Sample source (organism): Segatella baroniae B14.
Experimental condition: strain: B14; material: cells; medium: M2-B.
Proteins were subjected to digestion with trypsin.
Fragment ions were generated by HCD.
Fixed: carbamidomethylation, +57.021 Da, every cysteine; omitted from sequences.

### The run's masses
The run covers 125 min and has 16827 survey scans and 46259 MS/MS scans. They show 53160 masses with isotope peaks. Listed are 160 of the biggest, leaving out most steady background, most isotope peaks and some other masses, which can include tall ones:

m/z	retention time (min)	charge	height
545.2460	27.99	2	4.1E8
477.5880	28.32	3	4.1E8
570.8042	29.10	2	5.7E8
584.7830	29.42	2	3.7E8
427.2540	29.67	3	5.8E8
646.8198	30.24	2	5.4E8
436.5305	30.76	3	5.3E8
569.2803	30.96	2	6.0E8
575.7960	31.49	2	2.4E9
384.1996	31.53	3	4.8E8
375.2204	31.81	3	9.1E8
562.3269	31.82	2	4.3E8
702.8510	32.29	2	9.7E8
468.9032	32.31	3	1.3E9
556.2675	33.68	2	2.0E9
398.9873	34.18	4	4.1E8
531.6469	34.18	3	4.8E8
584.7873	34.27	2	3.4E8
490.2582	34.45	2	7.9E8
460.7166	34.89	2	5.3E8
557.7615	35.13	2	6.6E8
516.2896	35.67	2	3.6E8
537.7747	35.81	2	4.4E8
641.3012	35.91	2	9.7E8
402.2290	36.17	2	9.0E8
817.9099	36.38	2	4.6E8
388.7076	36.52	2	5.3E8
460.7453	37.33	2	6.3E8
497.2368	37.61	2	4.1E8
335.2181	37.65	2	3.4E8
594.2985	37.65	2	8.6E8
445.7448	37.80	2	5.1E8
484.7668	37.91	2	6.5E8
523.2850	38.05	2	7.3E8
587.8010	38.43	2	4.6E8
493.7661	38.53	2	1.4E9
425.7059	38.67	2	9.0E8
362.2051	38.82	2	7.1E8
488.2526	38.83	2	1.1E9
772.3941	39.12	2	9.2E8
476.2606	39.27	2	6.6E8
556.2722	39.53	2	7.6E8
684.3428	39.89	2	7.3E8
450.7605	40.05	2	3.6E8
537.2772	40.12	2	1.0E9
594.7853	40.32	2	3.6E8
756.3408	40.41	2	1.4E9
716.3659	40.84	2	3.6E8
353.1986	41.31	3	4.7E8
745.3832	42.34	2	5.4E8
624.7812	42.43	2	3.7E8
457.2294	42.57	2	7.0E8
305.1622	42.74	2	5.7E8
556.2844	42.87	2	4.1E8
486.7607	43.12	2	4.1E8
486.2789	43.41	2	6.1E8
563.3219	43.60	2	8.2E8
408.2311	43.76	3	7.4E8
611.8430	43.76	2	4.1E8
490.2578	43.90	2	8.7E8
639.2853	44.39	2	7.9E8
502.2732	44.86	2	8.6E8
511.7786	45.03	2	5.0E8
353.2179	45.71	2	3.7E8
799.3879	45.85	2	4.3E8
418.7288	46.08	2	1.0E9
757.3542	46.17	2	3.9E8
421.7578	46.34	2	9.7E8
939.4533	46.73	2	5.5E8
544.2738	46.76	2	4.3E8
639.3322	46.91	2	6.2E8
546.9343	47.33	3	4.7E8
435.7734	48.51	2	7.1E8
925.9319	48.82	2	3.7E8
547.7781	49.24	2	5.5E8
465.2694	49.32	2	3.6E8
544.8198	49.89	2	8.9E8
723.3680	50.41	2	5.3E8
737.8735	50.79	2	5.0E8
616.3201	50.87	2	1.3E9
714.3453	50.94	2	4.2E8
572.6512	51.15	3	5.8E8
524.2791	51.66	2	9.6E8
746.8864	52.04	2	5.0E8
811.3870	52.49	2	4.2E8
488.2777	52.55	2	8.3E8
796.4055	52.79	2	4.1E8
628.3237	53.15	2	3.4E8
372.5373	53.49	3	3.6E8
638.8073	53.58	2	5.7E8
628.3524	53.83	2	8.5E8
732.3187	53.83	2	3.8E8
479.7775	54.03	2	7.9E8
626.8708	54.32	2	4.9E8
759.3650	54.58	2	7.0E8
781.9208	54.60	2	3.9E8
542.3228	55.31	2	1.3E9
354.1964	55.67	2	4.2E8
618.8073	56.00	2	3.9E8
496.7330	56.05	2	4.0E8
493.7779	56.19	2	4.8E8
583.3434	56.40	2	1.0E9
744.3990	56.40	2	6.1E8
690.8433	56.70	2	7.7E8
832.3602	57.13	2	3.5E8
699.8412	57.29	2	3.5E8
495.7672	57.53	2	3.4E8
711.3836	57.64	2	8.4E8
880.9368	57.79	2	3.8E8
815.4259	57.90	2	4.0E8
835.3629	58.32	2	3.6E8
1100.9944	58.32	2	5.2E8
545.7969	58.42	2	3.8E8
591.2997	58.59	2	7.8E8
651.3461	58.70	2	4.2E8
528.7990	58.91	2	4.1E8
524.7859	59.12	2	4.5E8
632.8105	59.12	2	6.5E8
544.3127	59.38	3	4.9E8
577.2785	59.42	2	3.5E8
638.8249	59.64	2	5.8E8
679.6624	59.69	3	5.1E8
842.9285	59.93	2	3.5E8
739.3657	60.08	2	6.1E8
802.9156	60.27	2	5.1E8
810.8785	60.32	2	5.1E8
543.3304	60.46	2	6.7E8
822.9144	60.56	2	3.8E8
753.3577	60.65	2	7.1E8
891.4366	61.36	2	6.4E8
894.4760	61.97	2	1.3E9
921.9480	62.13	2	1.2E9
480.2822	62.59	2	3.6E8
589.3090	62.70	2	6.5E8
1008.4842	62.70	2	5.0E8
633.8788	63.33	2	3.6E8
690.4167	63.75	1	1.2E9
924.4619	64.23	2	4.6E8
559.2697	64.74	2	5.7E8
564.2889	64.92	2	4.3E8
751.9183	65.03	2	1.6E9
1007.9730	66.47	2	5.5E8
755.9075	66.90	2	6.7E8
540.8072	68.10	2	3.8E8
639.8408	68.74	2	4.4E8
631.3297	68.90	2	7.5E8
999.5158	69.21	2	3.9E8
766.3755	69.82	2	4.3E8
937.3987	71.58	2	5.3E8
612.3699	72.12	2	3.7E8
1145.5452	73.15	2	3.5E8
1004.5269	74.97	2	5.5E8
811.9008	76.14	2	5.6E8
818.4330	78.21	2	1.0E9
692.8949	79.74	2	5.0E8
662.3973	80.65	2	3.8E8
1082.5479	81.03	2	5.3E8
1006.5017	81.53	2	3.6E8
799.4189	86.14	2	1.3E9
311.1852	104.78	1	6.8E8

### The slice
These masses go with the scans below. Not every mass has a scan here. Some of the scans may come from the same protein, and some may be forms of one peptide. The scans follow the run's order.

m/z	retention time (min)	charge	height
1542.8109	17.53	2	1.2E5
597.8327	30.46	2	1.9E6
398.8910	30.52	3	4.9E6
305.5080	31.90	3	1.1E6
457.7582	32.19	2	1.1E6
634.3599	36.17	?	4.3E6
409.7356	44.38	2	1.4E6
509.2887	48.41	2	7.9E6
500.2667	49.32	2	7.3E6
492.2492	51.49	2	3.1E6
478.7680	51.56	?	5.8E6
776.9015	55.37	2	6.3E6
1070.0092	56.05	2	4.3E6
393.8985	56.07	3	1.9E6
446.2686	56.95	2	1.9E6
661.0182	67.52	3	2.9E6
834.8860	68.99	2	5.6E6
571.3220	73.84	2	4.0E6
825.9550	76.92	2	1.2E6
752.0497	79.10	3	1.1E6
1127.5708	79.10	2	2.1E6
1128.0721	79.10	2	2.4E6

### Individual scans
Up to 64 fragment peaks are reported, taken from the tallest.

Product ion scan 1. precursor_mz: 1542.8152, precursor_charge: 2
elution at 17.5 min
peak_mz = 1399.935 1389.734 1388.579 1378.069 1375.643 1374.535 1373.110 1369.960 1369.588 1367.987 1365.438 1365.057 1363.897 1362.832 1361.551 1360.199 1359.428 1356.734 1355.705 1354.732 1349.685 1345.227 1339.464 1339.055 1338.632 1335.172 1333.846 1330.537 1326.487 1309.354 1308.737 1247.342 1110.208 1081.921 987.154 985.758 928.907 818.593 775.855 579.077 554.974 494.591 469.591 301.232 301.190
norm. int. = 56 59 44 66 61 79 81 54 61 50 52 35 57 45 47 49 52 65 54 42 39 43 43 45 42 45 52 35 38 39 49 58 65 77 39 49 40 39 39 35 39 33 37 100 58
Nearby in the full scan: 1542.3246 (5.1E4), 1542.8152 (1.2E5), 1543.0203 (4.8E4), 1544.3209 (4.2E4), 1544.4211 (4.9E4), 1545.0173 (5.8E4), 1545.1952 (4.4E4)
Interpreted peaks: nothing assigned
Candidates, best first: unknown

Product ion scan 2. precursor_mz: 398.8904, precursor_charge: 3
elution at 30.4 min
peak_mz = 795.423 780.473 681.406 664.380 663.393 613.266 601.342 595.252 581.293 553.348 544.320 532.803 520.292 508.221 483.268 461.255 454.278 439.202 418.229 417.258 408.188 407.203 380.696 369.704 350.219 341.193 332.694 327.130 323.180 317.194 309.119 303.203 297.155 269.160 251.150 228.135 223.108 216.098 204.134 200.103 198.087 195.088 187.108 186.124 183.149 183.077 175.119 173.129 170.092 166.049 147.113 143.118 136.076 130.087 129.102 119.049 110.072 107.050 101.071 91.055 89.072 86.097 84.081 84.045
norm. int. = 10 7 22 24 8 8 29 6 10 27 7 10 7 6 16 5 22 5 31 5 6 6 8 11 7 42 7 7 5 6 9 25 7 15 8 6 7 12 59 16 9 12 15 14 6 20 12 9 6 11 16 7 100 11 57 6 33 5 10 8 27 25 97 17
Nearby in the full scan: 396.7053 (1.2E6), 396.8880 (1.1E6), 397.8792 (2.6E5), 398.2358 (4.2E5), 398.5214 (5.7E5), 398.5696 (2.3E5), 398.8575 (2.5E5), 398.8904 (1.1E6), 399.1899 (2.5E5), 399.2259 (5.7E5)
Interpreted peaks: 147.113 (y(1) +K); 204.134 (y(2) +G); 341.193 (y(3) +H); 454.278 (y(4) +I); 553.348 (y(5) +V); 681.406 (y(6) +Q); 780.473 (y(7) +V); 200.103 (b(2) +AQ); 129.102 (y(1)-H2O); 130.087 (y(1)-NH3); 186.124 (y(2)-H2O); 187.108 (y(2)-NH3); 323.180 (y(3)-H2O); 664.380 (y(6)-NH3); 332.694 (y(6)-NH3++); 183.077 (b(2)-NH3); 198.087 (int(GGT-H2O)); 216.098 (int(GGT)); 350.219 (int(VIH)); 84.045 (imm Q-NH3); 84.081 (imm K-NH3); 86.097 (imm L/I); 101.071 (imm Q); 110.072 (imm H)
Candidates, best first:
  AQGGTVQVIHGK, 99%
Protein: Alpha-L-fucosidase 2 (PBR_0490, D8DSZ6, Segatella baroniae)
Apparently also in the isolation window: KVGIGHGNLAAR, 3+, precursor 398.24. Ions: 175.119 (y(1)); 317.194 (y(3)); 544.320 (y(5)); 601.342 (y(6)); 795.423 (y(8))

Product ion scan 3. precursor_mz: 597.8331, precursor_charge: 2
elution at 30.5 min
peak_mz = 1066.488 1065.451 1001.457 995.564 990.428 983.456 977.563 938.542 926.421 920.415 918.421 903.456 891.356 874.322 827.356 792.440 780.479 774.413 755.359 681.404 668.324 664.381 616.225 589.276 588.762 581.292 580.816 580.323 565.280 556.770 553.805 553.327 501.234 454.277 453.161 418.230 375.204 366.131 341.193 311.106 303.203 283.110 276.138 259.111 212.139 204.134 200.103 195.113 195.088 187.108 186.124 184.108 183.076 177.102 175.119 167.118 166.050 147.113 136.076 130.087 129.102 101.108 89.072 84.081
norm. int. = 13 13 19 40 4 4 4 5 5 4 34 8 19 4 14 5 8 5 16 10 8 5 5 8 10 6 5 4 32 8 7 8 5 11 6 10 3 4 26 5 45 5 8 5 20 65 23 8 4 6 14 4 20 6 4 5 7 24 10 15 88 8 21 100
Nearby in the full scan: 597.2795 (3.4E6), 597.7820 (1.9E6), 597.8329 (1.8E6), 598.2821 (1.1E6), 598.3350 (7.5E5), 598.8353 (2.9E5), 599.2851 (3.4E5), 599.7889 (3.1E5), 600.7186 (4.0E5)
The same neutral mass as scan 2, at another charge and at about the same time. The peaks in common include that scan's b(2), y(1), y(2), y(3), y(4), y(6) and y(7).
Interpreted peaks: 147.113 (y(1) +K); 204.134 (y(2) +G); 341.193 (y(3) +H); 454.277 (y(4) +I); 681.404 (y(6) +QV); 780.479 (y(7) +V); 938.542 (y(9) +GT); 995.564 (y(10) +G); 200.103 (b(2) +AQ); 129.102 (y(1)-H2O); 130.087 (y(1)-NH3); 186.124 (y(2)-H2O); 187.108 (y(2)-NH3); 664.381 (y(6)-NH3); 553.805 (y(11)-NH3++); 183.076 (b(2)-NH3); 84.081 (imm K-NH3); 101.108 (imm K)
Candidates, best first:
  AQGGTVQVIHGK, 99%
Protein: Alpha-L-fucosidase 2 (PBR_0490, D8DSZ6, Segatella baroniae)

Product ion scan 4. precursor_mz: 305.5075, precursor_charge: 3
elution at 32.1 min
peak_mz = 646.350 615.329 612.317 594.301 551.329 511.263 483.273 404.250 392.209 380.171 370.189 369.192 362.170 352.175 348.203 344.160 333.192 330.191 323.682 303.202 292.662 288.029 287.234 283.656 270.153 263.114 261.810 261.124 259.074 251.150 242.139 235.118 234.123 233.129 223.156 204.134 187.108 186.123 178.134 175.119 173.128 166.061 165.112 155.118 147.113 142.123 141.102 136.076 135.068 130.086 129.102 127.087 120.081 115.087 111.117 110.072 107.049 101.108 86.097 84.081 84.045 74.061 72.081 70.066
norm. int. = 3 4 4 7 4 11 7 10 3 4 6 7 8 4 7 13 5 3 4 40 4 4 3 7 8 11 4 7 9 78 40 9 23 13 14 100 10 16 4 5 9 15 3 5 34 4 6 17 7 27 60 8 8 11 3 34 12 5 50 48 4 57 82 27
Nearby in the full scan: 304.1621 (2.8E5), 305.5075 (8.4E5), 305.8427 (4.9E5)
Interpreted peaks: 147.113 (y(1) +K); 74.061 (y(1)++); 204.134 (y(2) +G); 303.202 (y(3) +V); 404.250 (y(4) +T); 251.150 (b(2) +LH); 348.203 (b(3) +P); 511.263 (b(4) +Y); 612.317 (b(5) +T); 129.102 (y(1)-H2O); 130.086 (y(1)-NH3); 186.123 (y(2)-H2O); 187.108 (y(2)-NH3); 646.350 (y(6)-H2O); 323.682 (y(6)-H2O++); 392.209 (y(7)-H2O++); 330.191 (b(3)-H2O); 594.301 (b(5)-H2O); 223.156 (a(2)); 483.273 (a(4)); 233.129 (int(PY-CO)); 235.118 (int(HP)); 261.124 (int(PY)); 344.160 (int(PYT-H2O)); 362.170 (int(PYT)); 70.066 (imm P); 72.081 (imm V); 84.081 (imm K-NH3); 86.097 (imm L/I); 101.108 (imm K); 110.072 (imm H); 136.076 (imm Y)
Candidates, best first:
  LHPYTVGK, 99%
Protein: Alpha-L-fucosidase 2 (PBR_0490, D8DSZ6, Segatella baroniae)

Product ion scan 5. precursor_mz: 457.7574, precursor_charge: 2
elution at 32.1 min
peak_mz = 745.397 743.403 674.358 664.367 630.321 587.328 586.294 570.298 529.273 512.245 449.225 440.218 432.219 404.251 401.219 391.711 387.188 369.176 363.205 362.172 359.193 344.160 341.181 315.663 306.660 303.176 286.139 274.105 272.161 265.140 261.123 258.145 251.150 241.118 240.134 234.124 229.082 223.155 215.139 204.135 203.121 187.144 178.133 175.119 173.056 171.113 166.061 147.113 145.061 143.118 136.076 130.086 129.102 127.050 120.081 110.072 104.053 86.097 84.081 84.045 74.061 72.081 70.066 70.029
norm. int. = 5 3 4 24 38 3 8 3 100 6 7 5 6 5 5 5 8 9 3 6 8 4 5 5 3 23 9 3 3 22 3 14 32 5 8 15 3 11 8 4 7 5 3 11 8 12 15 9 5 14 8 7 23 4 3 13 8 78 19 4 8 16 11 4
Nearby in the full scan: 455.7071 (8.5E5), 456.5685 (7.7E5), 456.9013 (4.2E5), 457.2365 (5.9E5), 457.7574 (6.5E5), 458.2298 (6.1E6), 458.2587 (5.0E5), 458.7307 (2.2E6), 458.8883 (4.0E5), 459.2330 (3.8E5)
Same neutral mass as scan 4, at another charge and at about the same time. The peaks in common include scan 4's b(2), y(1), y(2) and y(4).
Interpreted peaks: 147.113 (y(1) +K); 204.135 (y(2) +G); 404.251 (y(4) +TV); 664.367 (y(6) +PY); 401.219 (y(7)++ +H); 251.150 (b(2) +LH); 306.660 (b(5)++ +PYT); 129.102 (y(1)-H2O); 130.086 (y(1)-NH3); 223.155 (a(2)); 240.134 (int(TVG-H2O)); 258.145 (int(TVG)); 344.160 (int(PYT-H2O)); 362.172 (int(PYT)); 70.066 (imm P); 72.081 (imm V); 74.061 (imm T); 84.081 (imm K-NH3); 86.097 (imm L/I); 110.072 (imm H); 136.076 (imm Y)
Candidates, best first:
  LHPYTVGK, 99%
Protein: Alpha-L-fucosidase 2 (PBR_0490, D8DSZ6, Segatella baroniae)

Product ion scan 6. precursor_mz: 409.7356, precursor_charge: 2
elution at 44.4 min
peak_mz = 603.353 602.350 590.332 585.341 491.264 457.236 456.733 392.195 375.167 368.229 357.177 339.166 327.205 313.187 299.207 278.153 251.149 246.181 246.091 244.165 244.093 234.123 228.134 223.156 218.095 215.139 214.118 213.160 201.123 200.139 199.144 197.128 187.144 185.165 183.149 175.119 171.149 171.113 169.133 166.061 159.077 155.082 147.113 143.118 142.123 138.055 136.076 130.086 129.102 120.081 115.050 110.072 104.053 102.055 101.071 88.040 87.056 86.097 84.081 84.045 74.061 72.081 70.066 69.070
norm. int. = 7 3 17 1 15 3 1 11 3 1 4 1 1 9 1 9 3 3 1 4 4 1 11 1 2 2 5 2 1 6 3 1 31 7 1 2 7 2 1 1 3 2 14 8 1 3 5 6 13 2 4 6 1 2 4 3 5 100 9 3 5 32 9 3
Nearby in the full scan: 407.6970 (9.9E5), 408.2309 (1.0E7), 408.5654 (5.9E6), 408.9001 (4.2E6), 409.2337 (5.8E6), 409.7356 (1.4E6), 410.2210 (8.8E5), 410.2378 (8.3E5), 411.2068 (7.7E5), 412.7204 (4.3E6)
Interpreted peaks: 147.113 (y(1) +K); 278.153 (y(2) +M); 392.195 (y(3) +N); 491.264 (y(4) +V); 590.332 (y(5) +V); 115.050 (b(2) +GG); 228.134 (b(3) +I); 327.205 (b(4) +V); 129.102 (y(1)-H2O); 130.086 (y(1)-NH3); 375.167 (y(3)-NH3); 87.056 (a(2)); 200.139 (a(3)); 299.207 (a(4)); 143.118 (int(GI-CO)); 171.113 (int(GI)); 171.149 (int(VV-CO)); 185.165 (int(IV-CO)); 199.144 (int(VV)); 213.160 (int(IV)); 214.118 (int(VN)); 218.095 (int(NM-CO)); 246.091 (int(NM)); 313.187 (int(VVN)); 72.081 (imm V); 84.081 (imm K-NH3); 86.097 (imm L/I); 104.053 (imm M)
Candidates, best first:
  GGIVVNMK at M+1, 99%
Protein: Alpha-L-fucosidase 2 (PBR_0490, D8DSZ6, Segatella baroniae)

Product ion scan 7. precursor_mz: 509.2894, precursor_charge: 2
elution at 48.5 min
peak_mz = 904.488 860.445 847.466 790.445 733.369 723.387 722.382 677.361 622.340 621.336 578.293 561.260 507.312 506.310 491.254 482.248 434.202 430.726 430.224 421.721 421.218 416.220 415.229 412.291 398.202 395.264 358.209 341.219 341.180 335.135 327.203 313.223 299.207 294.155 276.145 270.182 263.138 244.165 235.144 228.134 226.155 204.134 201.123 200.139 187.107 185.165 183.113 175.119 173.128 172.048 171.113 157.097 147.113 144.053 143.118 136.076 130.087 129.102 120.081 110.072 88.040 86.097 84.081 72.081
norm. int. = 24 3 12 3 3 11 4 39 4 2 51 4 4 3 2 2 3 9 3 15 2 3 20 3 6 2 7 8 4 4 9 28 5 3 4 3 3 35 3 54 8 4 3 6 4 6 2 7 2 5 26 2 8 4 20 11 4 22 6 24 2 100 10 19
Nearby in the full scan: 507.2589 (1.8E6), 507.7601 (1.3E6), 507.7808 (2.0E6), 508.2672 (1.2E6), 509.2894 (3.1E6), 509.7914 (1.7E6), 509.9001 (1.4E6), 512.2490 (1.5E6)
Interpreted peaks: 147.113 (y(1) +K); 244.165 (y(2) +P); 358.209 (y(3) +N); 415.229 (y(4) +G); 578.293 (y(5) +Y); 677.361 (y(6) +V); 790.445 (y(7) +L); 847.466 (y(8) +G); 904.488 (y(9) +G); 171.113 (b(2) +LG); 228.134 (b(3) +G); 341.219 (b(4) +L); 129.102 (y(1)-H2O); 130.087 (y(1)-NH3); 226.155 (y(2)-H2O); 341.180 (y(3)-NH3); 398.202 (y(4)-NH3); 143.118 (a(2)); 200.139 (a(3)); 313.223 (a(4)); 235.144 (int(VY-CO)); 263.138 (int(VY)); 270.182 (int(GLV)); 327.203 (int(GGLV)); 335.135 (int(YGN)); 434.202 (int(VYGN)); 72.081 (imm V); 84.081 (imm K-NH3); 86.097 (imm L/I); 136.076 (imm Y)
Candidates, best first:
  LGGLVYGNPK, 99%
Protein: Alpha-L-fucosidase 2 (PBR_0490, D8DSZ6, Segatella baroniae)

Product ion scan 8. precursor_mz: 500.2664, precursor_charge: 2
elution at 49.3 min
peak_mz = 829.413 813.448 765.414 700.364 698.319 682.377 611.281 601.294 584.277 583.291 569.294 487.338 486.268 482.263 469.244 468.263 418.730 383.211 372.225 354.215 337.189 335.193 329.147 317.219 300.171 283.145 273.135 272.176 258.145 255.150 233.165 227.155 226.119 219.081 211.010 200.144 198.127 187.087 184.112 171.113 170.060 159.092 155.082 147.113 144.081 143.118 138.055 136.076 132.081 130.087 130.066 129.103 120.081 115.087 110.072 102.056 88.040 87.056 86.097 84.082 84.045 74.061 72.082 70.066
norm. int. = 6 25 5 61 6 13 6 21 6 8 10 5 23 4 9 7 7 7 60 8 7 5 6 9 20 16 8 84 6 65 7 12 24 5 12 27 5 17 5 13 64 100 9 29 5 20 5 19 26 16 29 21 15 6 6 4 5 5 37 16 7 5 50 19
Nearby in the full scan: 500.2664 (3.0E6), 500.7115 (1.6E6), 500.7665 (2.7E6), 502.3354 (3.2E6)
Interpreted peaks: 147.113 (y(1) +K); 372.225 (y(3) +PQ); 486.268 (y(4) +N); 601.294 (y(5) +D); 700.364 (y(6) +V); 813.448 (y(7) +L); 300.171 (b(2) +WL); 129.103 (y(1)-H2O); 130.087 (y(1)-NH3); 258.145 (y(2)-NH3); 354.215 (y(3)-H2O); 469.244 (y(4)-NH3); 611.281 (b(5)-NH3); 272.176 (a(2)); 226.119 (int(PQ)); 329.147 (int(VDN)); 70.066 (imm P); 72.082 (imm V); 84.045 (imm Q-NH3); 84.082 (imm K-NH3); 86.097 (imm L/I); 87.056 (imm N); 88.040 (imm D); 159.092 (imm W)
Candidates, best first:
  WLVDNPQK, 99%
Protein: Alpha-L-fucosidase 2 (PBR_0490, D8DSZ6, Segatella baroniae)

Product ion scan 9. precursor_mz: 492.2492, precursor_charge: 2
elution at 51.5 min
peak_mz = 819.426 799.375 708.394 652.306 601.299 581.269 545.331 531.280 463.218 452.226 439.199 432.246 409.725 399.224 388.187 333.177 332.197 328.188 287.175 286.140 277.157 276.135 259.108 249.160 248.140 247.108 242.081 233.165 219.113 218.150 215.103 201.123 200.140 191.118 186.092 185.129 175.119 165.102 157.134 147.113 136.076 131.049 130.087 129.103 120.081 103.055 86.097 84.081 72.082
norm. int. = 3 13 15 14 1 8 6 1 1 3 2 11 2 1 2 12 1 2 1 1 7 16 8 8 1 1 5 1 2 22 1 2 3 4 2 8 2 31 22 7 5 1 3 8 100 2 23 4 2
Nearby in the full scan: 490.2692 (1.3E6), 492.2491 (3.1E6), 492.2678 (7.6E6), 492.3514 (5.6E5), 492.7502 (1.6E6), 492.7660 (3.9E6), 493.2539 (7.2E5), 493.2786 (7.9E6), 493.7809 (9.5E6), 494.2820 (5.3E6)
Interpreted peaks: 175.119 (y(1) +R); 452.226 (y(3) +NY); 581.269 (y(4) +E); 652.306 (y(5) +A); 799.375 (y(6) +F); 185.129 (b(2) +AL); 332.197 (b(3) +F); 157.134 (a(2)); 191.118 (int(FA-CO)); 219.113 (int(FA)); 86.097 (imm L/I); 120.081 (imm F); 136.076 (imm Y)
Candidates, best first:
  ALFAENYR, 99%
Protein: Alpha-L-fucosidase 2 (PBR_0490, D8DSZ6, Segatella baroniae)
Apparently also in the isolation window: FQYIVDAK, 2+, precursor 492.27. Ions: 147.113 (y(1)); 218.150 (y(2)); 276.135 (b(2)); 333.177 (y(3)); 432.246 (y(4)); 439.199 (b(3)); 545.331 (y(5)); 708.394 (y(6))

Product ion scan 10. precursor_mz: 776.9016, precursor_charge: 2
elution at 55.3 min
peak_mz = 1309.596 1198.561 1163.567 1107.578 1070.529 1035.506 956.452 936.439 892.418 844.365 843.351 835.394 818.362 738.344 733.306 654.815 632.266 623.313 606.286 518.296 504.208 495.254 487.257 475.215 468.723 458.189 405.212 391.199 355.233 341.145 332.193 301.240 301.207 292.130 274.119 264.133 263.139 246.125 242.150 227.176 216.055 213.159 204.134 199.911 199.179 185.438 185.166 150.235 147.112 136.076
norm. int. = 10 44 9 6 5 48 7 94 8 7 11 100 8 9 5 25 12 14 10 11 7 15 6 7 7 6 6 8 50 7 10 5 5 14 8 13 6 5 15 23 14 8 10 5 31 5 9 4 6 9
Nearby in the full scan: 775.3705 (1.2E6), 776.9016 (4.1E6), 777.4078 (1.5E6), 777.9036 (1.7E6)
Interpreted peaks: 147.112 (y(1) +K); 204.134 (y(2) +G); 332.193 (y(3) +Q); 495.254 (y(4) +Y); 623.313 (y(5) +Q); 738.344 (y(6) +D); 835.394 (y(7) +P); 936.439 (y(8) +T); 468.723 (y(8)++); 1035.506 (y(9) +V); 1198.561 (y(10) +Y); 227.176 (b(2) +LL); 355.233 (b(3) +Q); 518.296 (b(4) +Y); 606.286 (y(5)-NH3); 818.362 (y(7)-NH3); 1309.596 (y(11)-NH3); 654.815 (y(11)-H2O++); 199.179 (a(2)); 242.150 (int(LQ)); 263.139 (int(YV)); 264.133 (int(QY-CO)); 292.130 (int(QY)); 341.145 (int(PDQ)); 391.199 (int(QYV)); 405.212 (int(LQY)); 504.208 (int(PDQY)); 632.266 (int(PDQYQ)); 136.076 (imm Y)
Candidates, best first:
  LLQYVTPDQYQGK, 99%
Protein: Alpha-L-fucosidase 2 (PBR_0490, D8DSZ6, Segatella baroniae)

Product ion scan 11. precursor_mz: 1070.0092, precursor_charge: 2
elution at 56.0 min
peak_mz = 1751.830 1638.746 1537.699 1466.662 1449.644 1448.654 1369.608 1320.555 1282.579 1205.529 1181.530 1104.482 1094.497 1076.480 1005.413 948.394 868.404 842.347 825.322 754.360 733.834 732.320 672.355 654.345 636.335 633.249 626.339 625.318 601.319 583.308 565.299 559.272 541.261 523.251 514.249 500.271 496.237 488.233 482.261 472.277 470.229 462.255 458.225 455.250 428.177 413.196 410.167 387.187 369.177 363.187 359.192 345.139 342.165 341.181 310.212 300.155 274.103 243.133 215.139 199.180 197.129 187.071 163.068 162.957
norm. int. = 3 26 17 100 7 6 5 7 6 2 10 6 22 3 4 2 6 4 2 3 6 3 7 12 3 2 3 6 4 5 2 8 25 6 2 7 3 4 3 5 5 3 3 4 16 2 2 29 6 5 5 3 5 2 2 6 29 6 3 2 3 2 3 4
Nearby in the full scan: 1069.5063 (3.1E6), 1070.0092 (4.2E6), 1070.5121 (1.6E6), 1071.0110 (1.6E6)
Interpreted peaks: 363.187 (y(3) +TDK); 462.255 (y(4) +V); 625.318 (y(5) +Y); 754.360 (y(6) +E); 868.404 (y(7) +N); 1094.497 (y(9) +PE); 1181.530 (y(10) +S); 1282.579 (y(11) +T); 1369.608 (y(12) +S); 1466.662 (y(13) +P); 733.834 (y(13)++); 1537.699 (y(14) +A); 1638.746 (y(15) +T); 1751.830 (y(16) +I); 274.103 (b(3) +SGE); 387.187 (b(4) +L); 500.271 (b(5) +I); 601.319 (b(6) +T); 672.355 (b(7) +A); 1076.480 (y(9)-H2O); 1448.654 (y(13)-H2O); 1449.644 (y(13)-NH3); 369.177 (b(4)-H2O); 482.261 (b(5)-H2O); 583.308 (b(6)-H2O); 654.345 (b(7)-H2O); 359.192 (a(4)); 472.277 (a(5)); 187.071 (int(GE)); 197.129 (int(IT-H2O)); 215.139 (int(IT)); 243.133 (int(EL)); 300.155 (int(GEL)); 428.177 (int(SPEN)); 633.249 (int(PENEY)); 732.320 (int(PENEYV))
Candidates, best first:
  SGELITAPSTSPENEYVTDK at M+1, 99%
Protein: Alpha-L-fucosidase 2 (PBR_0490, D8DSZ6, Segatella baroniae)

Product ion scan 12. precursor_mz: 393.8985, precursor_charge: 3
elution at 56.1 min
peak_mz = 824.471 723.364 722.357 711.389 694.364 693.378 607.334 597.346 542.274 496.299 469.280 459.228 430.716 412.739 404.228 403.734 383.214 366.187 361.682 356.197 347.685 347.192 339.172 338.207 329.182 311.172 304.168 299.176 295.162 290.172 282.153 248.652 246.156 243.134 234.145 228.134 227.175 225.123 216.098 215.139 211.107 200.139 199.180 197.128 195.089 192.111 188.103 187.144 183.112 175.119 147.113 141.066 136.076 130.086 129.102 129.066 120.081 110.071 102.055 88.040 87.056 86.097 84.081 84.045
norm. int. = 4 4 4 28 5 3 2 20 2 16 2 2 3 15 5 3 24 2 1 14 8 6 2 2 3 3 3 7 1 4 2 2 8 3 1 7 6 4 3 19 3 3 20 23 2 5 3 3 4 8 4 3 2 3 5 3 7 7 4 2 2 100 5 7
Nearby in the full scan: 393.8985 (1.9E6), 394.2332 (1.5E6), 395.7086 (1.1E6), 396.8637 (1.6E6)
Interpreted peaks: 175.119 (y(1) +R); 246.156 (y(2) +A); 383.214 (y(3) +H); 192.111 (y(3)++); 496.299 (y(4) +L); 248.652 (y(4)++); 597.346 (y(5) +T); 299.176 (y(5)++); 711.389 (y(6) +N); 356.197 (y(6)++); 824.471 (y(7) +L); 412.739 (y(7)++); 469.280 (y(8)++ +L); 243.134 (b(2) +EL); 366.187 (y(3)-NH3); 290.172 (y(5)-H2O++); 693.378 (y(6)-H2O); 694.364 (y(6)-NH3); 347.192 (y(6)-H2O++); 347.685 (y(6)-NH3++); 403.734 (y(7)-H2O++); 404.228 (y(7)-NH3++); 225.123 (b(2)-H2O); 338.207 (b(3)-H2O); 102.055 (a(1)); 215.139 (a(2)); 188.103 (int(NT-CO)); 199.180 (int(LL-CO)); 200.139 (int(LN-CO)); 216.098 (int(NT)); 227.175 (int(LL)); 228.134 (int(LN)); 311.172 (int(LNT-H2O)); 329.182 (int(LNT)); 84.045 (imm E-H2O); 86.097 (imm L/I); 87.056 (imm N); 110.071 (imm H)
Candidates, best first:
  ELLLNTLHAR, 99%
Protein: Alpha-L-fucosidase 2 (PBR_0490, D8DSZ6, Segatella baroniae)

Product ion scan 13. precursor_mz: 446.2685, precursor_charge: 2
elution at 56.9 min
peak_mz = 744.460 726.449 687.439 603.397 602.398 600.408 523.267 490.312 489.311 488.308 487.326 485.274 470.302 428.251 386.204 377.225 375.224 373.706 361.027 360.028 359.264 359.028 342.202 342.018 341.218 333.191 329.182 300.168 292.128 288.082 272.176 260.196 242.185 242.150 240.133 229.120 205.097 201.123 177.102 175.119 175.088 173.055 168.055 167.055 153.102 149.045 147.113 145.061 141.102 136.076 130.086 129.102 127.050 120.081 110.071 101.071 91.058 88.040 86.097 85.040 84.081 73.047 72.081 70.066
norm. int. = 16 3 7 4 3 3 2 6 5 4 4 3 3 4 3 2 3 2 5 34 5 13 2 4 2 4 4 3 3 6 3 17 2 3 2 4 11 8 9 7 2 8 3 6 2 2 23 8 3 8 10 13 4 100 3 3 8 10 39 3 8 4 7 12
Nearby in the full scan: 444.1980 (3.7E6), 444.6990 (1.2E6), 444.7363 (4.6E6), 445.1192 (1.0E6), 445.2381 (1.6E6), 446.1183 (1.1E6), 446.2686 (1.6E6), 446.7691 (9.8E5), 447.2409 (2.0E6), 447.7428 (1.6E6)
Interpreted peaks: 147.113 (y(1) +K); 260.196 (y(2) +L); 359.264 (y(3) +V); 487.326 (y(4) +Q); 600.408 (y(5) +L); 687.439 (y(6) +S); 744.460 (y(7) +G); 205.097 (b(2) +FG); 292.128 (b(3) +S); 129.102 (y(1)-H2O); 130.086 (y(1)-NH3); 242.185 (y(2)-H2O); 470.302 (y(4)-NH3); 726.449 (y(7)-H2O); 177.102 (a(2)); 127.050 (int(GS-H2O)); 145.061 (int(GS)); 201.123 (int(SL)); 242.150 (int(LQ)); 329.182 (int(SLQ)); 341.218 (int(LQV)); 386.204 (int(GSLQ)); 428.251 (int(SLQV)); 72.081 (imm V); 84.081 (imm K-NH3); 86.097 (imm L/I); 101.071 (imm Q); 120.081 (imm F)
Candidates, best first:
  FGSLQVLK, 99%
Protein: ABC transporter, ATP-binding protein (lolD, D8DZH9, Segatella baroniae)

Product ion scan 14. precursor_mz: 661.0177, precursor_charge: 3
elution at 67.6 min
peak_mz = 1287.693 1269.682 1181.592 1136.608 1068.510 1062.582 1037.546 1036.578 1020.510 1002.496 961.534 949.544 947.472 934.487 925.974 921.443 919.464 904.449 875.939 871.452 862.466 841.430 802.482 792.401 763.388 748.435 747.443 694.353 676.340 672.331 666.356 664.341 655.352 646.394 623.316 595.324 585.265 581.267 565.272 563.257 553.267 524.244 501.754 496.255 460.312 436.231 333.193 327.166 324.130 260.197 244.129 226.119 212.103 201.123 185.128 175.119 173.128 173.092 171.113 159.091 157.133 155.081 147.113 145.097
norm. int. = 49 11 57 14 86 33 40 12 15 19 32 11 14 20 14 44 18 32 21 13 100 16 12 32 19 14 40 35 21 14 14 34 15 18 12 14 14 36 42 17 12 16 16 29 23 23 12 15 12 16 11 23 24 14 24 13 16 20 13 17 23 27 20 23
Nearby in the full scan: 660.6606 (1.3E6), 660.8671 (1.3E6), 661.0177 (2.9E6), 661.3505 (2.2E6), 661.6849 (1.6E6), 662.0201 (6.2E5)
Interpreted peaks: 147.113 (y(1) +K); 260.197 (y(2) +L); 460.312 (y(4) +SL); 646.394 (y(5) +W); 747.443 (y(6) +T); 862.466 (y(7) +D); 961.534 (y(8) +V); 1062.582 (y(9) +T); 1287.693 (y(11) +PQ); 934.487 (y(17)++); 171.113 (b(2) +LG); 623.316 (b(6)); 694.353 (b(7) +A); 919.464 (b(9) +PQ); 1020.510 (b(10) +T); 1269.682 (y(11)-H2O); 925.974 (y(17)-NH3++); 676.340 (b(7)-H2O); 1002.496 (b(10)-H2O); 501.754 (b(10)-H2O++); 666.356 (a(7)); 324.130 (int(DHA)); 327.166 (int(PQT)); 159.091 (imm W)
Candidates, best first:
  LGTVDHAPQTVDTWSLLK, 99%
Protein: Alpha-L-fucosidase 2 (PBR_0490, D8DSZ6, Segatella baroniae)
Apparently also in the isolation window: ALVSNQLVYWK, 2+, precursor 660.87. Ions: 185.128 (b(2)); 333.193 (y(2)); 496.255 (y(3)); 595.324 (y(4)); 1037.546 (y(8)); 1136.608 (y(9))

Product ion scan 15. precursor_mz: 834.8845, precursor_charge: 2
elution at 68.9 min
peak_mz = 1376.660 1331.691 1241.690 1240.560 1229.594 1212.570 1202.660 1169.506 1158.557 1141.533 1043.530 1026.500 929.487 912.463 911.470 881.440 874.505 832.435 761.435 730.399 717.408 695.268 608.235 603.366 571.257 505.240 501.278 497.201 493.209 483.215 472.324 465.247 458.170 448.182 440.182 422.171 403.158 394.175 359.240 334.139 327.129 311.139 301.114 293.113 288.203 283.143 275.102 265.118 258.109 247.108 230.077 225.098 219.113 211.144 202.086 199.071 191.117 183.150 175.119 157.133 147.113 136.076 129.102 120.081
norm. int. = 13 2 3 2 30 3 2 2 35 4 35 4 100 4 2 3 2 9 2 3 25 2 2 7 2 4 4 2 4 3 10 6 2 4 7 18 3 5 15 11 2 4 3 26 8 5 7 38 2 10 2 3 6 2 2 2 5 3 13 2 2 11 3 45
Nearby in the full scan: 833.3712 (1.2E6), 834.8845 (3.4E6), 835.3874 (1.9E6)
Interpreted peaks: 175.119 (y(1) +R); 288.203 (y(2) +I); 359.240 (y(3) +A); 472.324 (y(4) +L); 603.366 (y(5) +M); 717.408 (y(6) +N); 832.435 (y(7) +D); 929.487 (y(8) +P); 465.247 (y(8)++); 1043.530 (y(9) +N); 1158.557 (y(10) +D); 1229.594 (y(11) +A); 1376.660 (y(12) +F); 293.113 (b(2) +EY); 440.182 (b(3) +F); 911.470 (y(8)-H2O); 912.463 (y(8)-NH3); 1026.500 (y(9)-NH3); 1141.533 (y(10)-NH3); 1212.570 (y(11)-NH3); 275.102 (b(2)-H2O); 422.171 (b(3)-H2O); 493.209 (b(4)-H2O); 608.235 (b(5)-H2O); 265.118 (a(2)); 191.117 (int(FA-CO)); 219.113 (int(FA)); 230.077 (int(DN)); 283.143 (int(YF-CO)); 301.114 (int(ADN)); 311.139 (int(YF)); 327.129 (int(DNP)); 334.139 (int(FAD)); 448.182 (int(FADN)); 458.170 (int(PDNM)); 497.201 (int(YFAD)); 571.257 (int(PDNML)); 120.081 (imm F); 136.076 (imm Y)
Candidates, best first:
  EYFADNPDNMLAIR, 99%
Protein: Alpha-L-fucosidase 2 (PBR_0490, D8DSZ6, Segatella baroniae)

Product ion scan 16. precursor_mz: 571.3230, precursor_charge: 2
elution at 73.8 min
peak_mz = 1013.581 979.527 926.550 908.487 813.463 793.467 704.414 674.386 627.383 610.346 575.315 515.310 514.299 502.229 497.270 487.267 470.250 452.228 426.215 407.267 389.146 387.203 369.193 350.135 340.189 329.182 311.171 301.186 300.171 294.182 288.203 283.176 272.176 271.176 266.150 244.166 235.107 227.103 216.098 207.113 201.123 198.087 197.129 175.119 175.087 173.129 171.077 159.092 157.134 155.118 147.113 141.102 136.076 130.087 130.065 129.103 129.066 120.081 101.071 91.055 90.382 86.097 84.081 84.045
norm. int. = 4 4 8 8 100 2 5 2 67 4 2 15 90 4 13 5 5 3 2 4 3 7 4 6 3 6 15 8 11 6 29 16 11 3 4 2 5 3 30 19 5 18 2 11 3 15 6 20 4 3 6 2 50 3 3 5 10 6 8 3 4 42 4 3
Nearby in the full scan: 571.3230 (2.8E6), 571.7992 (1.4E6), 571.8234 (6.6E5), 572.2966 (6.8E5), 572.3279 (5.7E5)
Interpreted peaks: 175.119 (y(1) +R); 288.203 (y(2) +I); 514.299 (y(4) +PE); 627.383 (y(5) +L); 813.463 (y(6) +W); 926.550 (y(7) +L); 1013.581 (y(8) +S); 129.066 (b(2) +GA); 216.098 (b(3) +S); 329.182 (b(4) +L); 271.176 (y(2)-NH3); 497.270 (y(4)-NH3); 198.087 (b(3)-H2O); 311.171 (b(4)-H2O); 101.071 (a(2)); 301.186 (a(4)); 173.129 (int(SL-CO)); 201.123 (int(SL)); 227.103 (int(PE)); 272.176 (int(LW-CO)); 300.171 (int(LW)); 340.189 (int(LPE)); 369.193 (int(SLW-H2O)); 387.203 (int(SLW)); 84.045 (imm E-H2O); 86.097 (imm L/I); 159.092 (imm W)
Candidates, best first:
  GASLWLPEIR, 99%
Protein: Alpha-L-fucosidase 2 (PBR_0490, D8DSZ6, Segatella baroniae)

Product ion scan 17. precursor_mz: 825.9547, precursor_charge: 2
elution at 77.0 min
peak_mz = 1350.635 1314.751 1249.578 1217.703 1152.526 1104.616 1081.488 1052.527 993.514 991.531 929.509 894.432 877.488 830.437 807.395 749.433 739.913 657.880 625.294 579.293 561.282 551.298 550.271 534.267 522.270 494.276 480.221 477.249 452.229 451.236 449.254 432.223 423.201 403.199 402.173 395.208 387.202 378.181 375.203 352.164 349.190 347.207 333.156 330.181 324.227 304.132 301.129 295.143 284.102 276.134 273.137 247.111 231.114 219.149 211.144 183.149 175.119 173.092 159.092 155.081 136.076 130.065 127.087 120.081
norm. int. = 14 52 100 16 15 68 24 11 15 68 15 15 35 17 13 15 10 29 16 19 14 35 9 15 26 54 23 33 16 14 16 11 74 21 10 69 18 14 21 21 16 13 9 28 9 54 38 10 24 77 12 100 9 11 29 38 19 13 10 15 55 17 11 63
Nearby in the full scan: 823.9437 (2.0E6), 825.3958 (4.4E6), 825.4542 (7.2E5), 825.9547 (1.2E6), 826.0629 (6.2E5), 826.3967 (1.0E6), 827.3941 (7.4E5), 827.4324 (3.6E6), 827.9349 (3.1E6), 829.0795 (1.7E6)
Interpreted peaks: 175.119 (y(1) +R); 749.433 (y(6)); 877.488 (y(8) +GA); 991.531 (y(9) +N); 1104.616 (y(10) +L); 1217.703 (y(11) +I); 1314.751 (y(12) +P); 657.880 (y(12)++); 173.092 (b(2) +TA); 830.437 (b(8)); 155.081 (b(2)-H2O); 324.227 (int(PIL)); 375.203 (int(QFV)); 120.081 (imm F); 136.076 (imm Y)
Candidates, best first:
  TAYPILNGASQFVLR at M+1, 99%
Protein: Alpha-L-fucosidase 2 (PBR_0490, D8DSZ6, Segatella baroniae)

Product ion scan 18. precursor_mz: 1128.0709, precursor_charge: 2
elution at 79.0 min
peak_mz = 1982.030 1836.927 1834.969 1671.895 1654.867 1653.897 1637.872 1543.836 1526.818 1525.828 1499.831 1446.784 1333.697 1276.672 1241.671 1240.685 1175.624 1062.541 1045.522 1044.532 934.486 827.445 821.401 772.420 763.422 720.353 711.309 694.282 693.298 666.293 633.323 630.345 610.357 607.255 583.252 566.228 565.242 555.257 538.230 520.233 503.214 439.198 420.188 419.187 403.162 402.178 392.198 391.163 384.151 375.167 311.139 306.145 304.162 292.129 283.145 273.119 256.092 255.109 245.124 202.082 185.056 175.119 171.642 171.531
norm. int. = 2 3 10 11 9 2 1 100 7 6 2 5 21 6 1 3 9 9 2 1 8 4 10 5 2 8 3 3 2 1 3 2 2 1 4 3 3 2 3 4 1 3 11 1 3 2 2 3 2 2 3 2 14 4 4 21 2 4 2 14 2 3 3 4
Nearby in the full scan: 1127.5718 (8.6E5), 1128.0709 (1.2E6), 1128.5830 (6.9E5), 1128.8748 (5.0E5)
Interpreted peaks: 175.119 (y(1) +R); 304.162 (y(2) +E); 419.187 (y(3) +D); 520.233 (y(4) +T); 633.323 (y(5) +L); 720.353 (y(6) +S); 821.401 (y(7) +T); 934.486 (y(8) +L); 1062.541 (y(9) +Q); 1175.624 (y(10) +L); 1276.672 (y(11) +T); 1333.697 (y(12) +G); 1446.784 (y(13) +L); 1543.836 (y(14) +P); 772.420 (y(14)++); 1671.895 (y(15) +Q); 1834.969 (y(16) +Y); 1982.030 (y(17) +F); 202.082 (b(2) +NS); 273.119 (b(3) +A); 420.188 (b(4) +F); 583.252 (b(5) +Y); 711.309 (b(6) +Q); 503.214 (y(4)-NH3); 1044.532 (y(9)-H2O); 1045.522 (y(9)-NH3); 1525.828 (y(14)-H2O); 1526.818 (y(14)-NH3); 763.422 (y(14)-H2O++); 1654.867 (y(15)-NH3); 827.445 (y(15)-H2O++); 185.056 (b(2)-NH3); 255.109 (b(3)-H2O); 256.092 (b(3)-NH3); 402.178 (b(4)-H2O); 403.162 (b(4)-NH3); 565.242 (b(5)-H2O); 566.228 (b(5)-NH3); 693.298 (b(6)-H2O); 694.282 (b(6)-NH3); 245.124 (a(3)); 555.257 (a(5)); 283.145 (int(FY-CO)); 292.129 (int(YQ)); 306.145 (int(SAF)); 311.139 (int(FY)); 439.198 (int(FYQ)); 610.357 (int(PLGTLQ))
Candidates, best first:
  NSAFYQPLGTLQLTSLTDER at M+1, 99%
Protein: Alpha-L-fucosidase 2 (PBR_0490, D8DSZ6, Segatella baroniae)

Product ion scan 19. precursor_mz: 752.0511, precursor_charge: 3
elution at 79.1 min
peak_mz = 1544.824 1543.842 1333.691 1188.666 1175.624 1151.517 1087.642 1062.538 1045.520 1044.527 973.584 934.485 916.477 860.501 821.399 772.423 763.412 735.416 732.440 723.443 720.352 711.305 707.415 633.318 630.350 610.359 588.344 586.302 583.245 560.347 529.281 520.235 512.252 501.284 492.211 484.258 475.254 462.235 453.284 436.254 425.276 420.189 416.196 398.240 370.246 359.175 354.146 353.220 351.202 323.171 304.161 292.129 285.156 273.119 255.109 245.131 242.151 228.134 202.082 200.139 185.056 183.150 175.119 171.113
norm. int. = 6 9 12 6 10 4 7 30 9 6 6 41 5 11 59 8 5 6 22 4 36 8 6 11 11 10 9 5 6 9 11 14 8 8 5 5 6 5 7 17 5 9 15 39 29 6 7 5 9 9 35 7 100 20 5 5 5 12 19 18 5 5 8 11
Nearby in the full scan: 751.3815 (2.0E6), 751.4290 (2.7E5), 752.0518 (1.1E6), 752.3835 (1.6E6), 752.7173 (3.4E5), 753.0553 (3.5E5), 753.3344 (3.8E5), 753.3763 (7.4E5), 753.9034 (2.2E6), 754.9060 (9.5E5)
Interpreted peaks: 175.119 (y(1) +R); 304.161 (y(2) +E); 520.235 (y(4) +TD); 633.318 (y(5) +L); 720.352 (y(6) +S); 821.399 (y(7) +T); 934.485 (y(8) +L); 1062.538 (y(9) +Q); 1175.624 (y(10) +L); 1333.691 (y(12) +GT); 1543.842 (y(14) +PL); 772.423 (y(14)++); 202.082 (b(2) +NS); 273.119 (b(3) +A); 420.189 (b(4) +F); 583.245 (b(5) +Y); 711.305 (b(6) +Q); 916.477 (y(8)-H2O); 1044.527 (y(9)-H2O); 1045.520 (y(9)-NH3); 763.412 (y(14)-H2O++); 185.056 (b(2)-NH3); 255.109 (b(3)-H2O); 171.113 (int(LG)); 242.151 (int(LQ)); 292.129 (int(YQ)); 610.359 (int(PLGTLQ))
Candidates, best first:
  NSAFYQPLGTLQLTSLTDER, 99%
Protein: Alpha-L-fucosidase 2 (PBR_0490, D8DSZ6, Segatella baroniae)

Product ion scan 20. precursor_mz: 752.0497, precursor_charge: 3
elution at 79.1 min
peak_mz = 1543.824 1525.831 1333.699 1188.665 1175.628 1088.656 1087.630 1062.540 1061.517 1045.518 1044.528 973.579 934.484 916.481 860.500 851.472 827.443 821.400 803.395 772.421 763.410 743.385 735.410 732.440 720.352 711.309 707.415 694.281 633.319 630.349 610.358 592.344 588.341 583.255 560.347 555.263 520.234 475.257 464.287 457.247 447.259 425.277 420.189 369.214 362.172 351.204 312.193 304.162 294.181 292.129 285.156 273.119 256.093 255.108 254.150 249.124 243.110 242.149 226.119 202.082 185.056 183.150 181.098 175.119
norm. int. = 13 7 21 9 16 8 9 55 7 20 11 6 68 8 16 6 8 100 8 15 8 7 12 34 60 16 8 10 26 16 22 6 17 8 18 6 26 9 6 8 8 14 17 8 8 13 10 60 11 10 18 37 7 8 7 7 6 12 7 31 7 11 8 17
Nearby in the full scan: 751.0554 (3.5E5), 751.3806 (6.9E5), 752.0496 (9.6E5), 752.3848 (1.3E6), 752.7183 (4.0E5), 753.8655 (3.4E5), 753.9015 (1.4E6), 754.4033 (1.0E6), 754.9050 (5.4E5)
Same precursor as scan 19 and at about the same time. The peaks in common include scan 19's y(6), y(7), y(8), y(9), y(10), y(12), y(14) and y(14)++.
Interpreted peaks: 175.119 (y(1) +R); 304.162 (y(2) +E); 520.234 (y(4) +TD); 633.319 (y(5) +L); 720.352 (y(6) +S); 821.400 (y(7) +T); 934.484 (y(8) +L); 1062.540 (y(9) +Q); 1175.628 (y(10) +L); 1333.699 (y(12) +GT); 1543.824 (y(14) +PL); 772.421 (y(14)++); 202.082 (b(2) +NS); 273.119 (b(3) +A); 420.189 (b(4) +F); 583.255 (b(5) +Y); 711.309 (b(6) +Q); 803.395 (y(7)-H2O); 916.481 (y(8)-H2O); 1044.528 (y(9)-H2O); 1045.518 (y(9)-NH3); 1525.831 (y(14)-H2O); 763.410 (y(14)-H2O++); 827.443 (y(15)-H2O++); 185.056 (b(2)-NH3); 255.108 (b(3)-H2O); 256.093 (b(3)-NH3); 694.281 (b(6)-NH3); 226.119 (int(QP)); 242.149 (int(LQ)); 292.129 (int(YQ)); 369.214 (int(PLGT)); 610.358 (int(PLGTLQ))
Candidates, best first:
  NSAFYQPLGTLQLTSLTDER, 99%
Protein: Alpha-L-fucosidase 2 (PBR_0490, D8DSZ6, Segatella baroniae)

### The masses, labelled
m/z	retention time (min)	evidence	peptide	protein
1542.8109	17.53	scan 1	unknown	-
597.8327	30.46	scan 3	AQGGTVQVIHGK	Alpha-L-fucosidase 2 (D8DSZ6)
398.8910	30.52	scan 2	AQGGTVQVIHGK	Alpha-L-fucosidase 2 (D8DSZ6)
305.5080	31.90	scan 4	LHPYTVGK	Alpha-L-fucosidase 2 (D8DSZ6)
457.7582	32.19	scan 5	LHPYTVGK	Alpha-L-fucosidase 2 (D8DSZ6)
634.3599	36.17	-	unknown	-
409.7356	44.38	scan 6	GGIVVNMK at M+1	Alpha-L-fucosidase 2 (D8DSZ6)
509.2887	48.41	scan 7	LGGLVYGNPK	Alpha-L-fucosidase 2 (D8DSZ6)
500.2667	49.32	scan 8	WLVDNPQK	Alpha-L-fucosidase 2 (D8DSZ6)
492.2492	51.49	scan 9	ALFAENYR	Alpha-L-fucosidase 2 (D8DSZ6)
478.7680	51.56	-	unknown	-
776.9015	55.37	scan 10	LLQYVTPDQYQGK	Alpha-L-fucosidase 2 (D8DSZ6)
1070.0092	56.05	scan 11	SGELITAPSTSPENEYVTDK at M+1	Alpha-L-fucosidase 2 (D8DSZ6)
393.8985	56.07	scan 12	ELLLNTLHAR	Alpha-L-fucosidase 2 (D8DSZ6)
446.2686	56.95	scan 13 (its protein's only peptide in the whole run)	FGSLQVLK	lolD (rests on one peptide)
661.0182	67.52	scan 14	LGTVDHAPQTVDTWSLLK	Alpha-L-fucosidase 2 (D8DSZ6)
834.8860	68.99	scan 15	EYFADNPDNMLAIR	Alpha-L-fucosidase 2 (D8DSZ6)
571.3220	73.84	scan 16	GASLWLPEIR	Alpha-L-fucosidase 2 (D8DSZ6)
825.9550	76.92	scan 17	TAYPILNGASQFVLR at M+1	Alpha-L-fucosidase 2 (D8DSZ6)
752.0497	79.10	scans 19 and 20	NSAFYQPLGTLQLTSLTDER	Alpha-L-fucosidase 2 (D8DSZ6)
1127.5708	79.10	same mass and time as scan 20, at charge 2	NSAFYQPLGTLQLTSLTDER	Alpha-L-fucosidase 2 (D8DSZ6)
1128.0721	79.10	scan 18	NSAFYQPLGTLQLTSLTDER at M+1	Alpha-L-fucosidase 2 (D8DSZ6)

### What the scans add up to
- Scans 2, 3, 4, 5, 6, 7, 8, 9, 10, 11, 12, 14, 15, 16, 17, 18, 19 and 20: 14 peptides of Alpha-L-fucosidase 2 (PBR_0490, D8DSZ6, Segatella baroniae). These scans cover residues 45-54, 78-87, 89-96, 109-128, 157-170, 234-245, 316-333, 492-534, 553-562, 587-594, 678-690 and 763-770 of its 802 residues.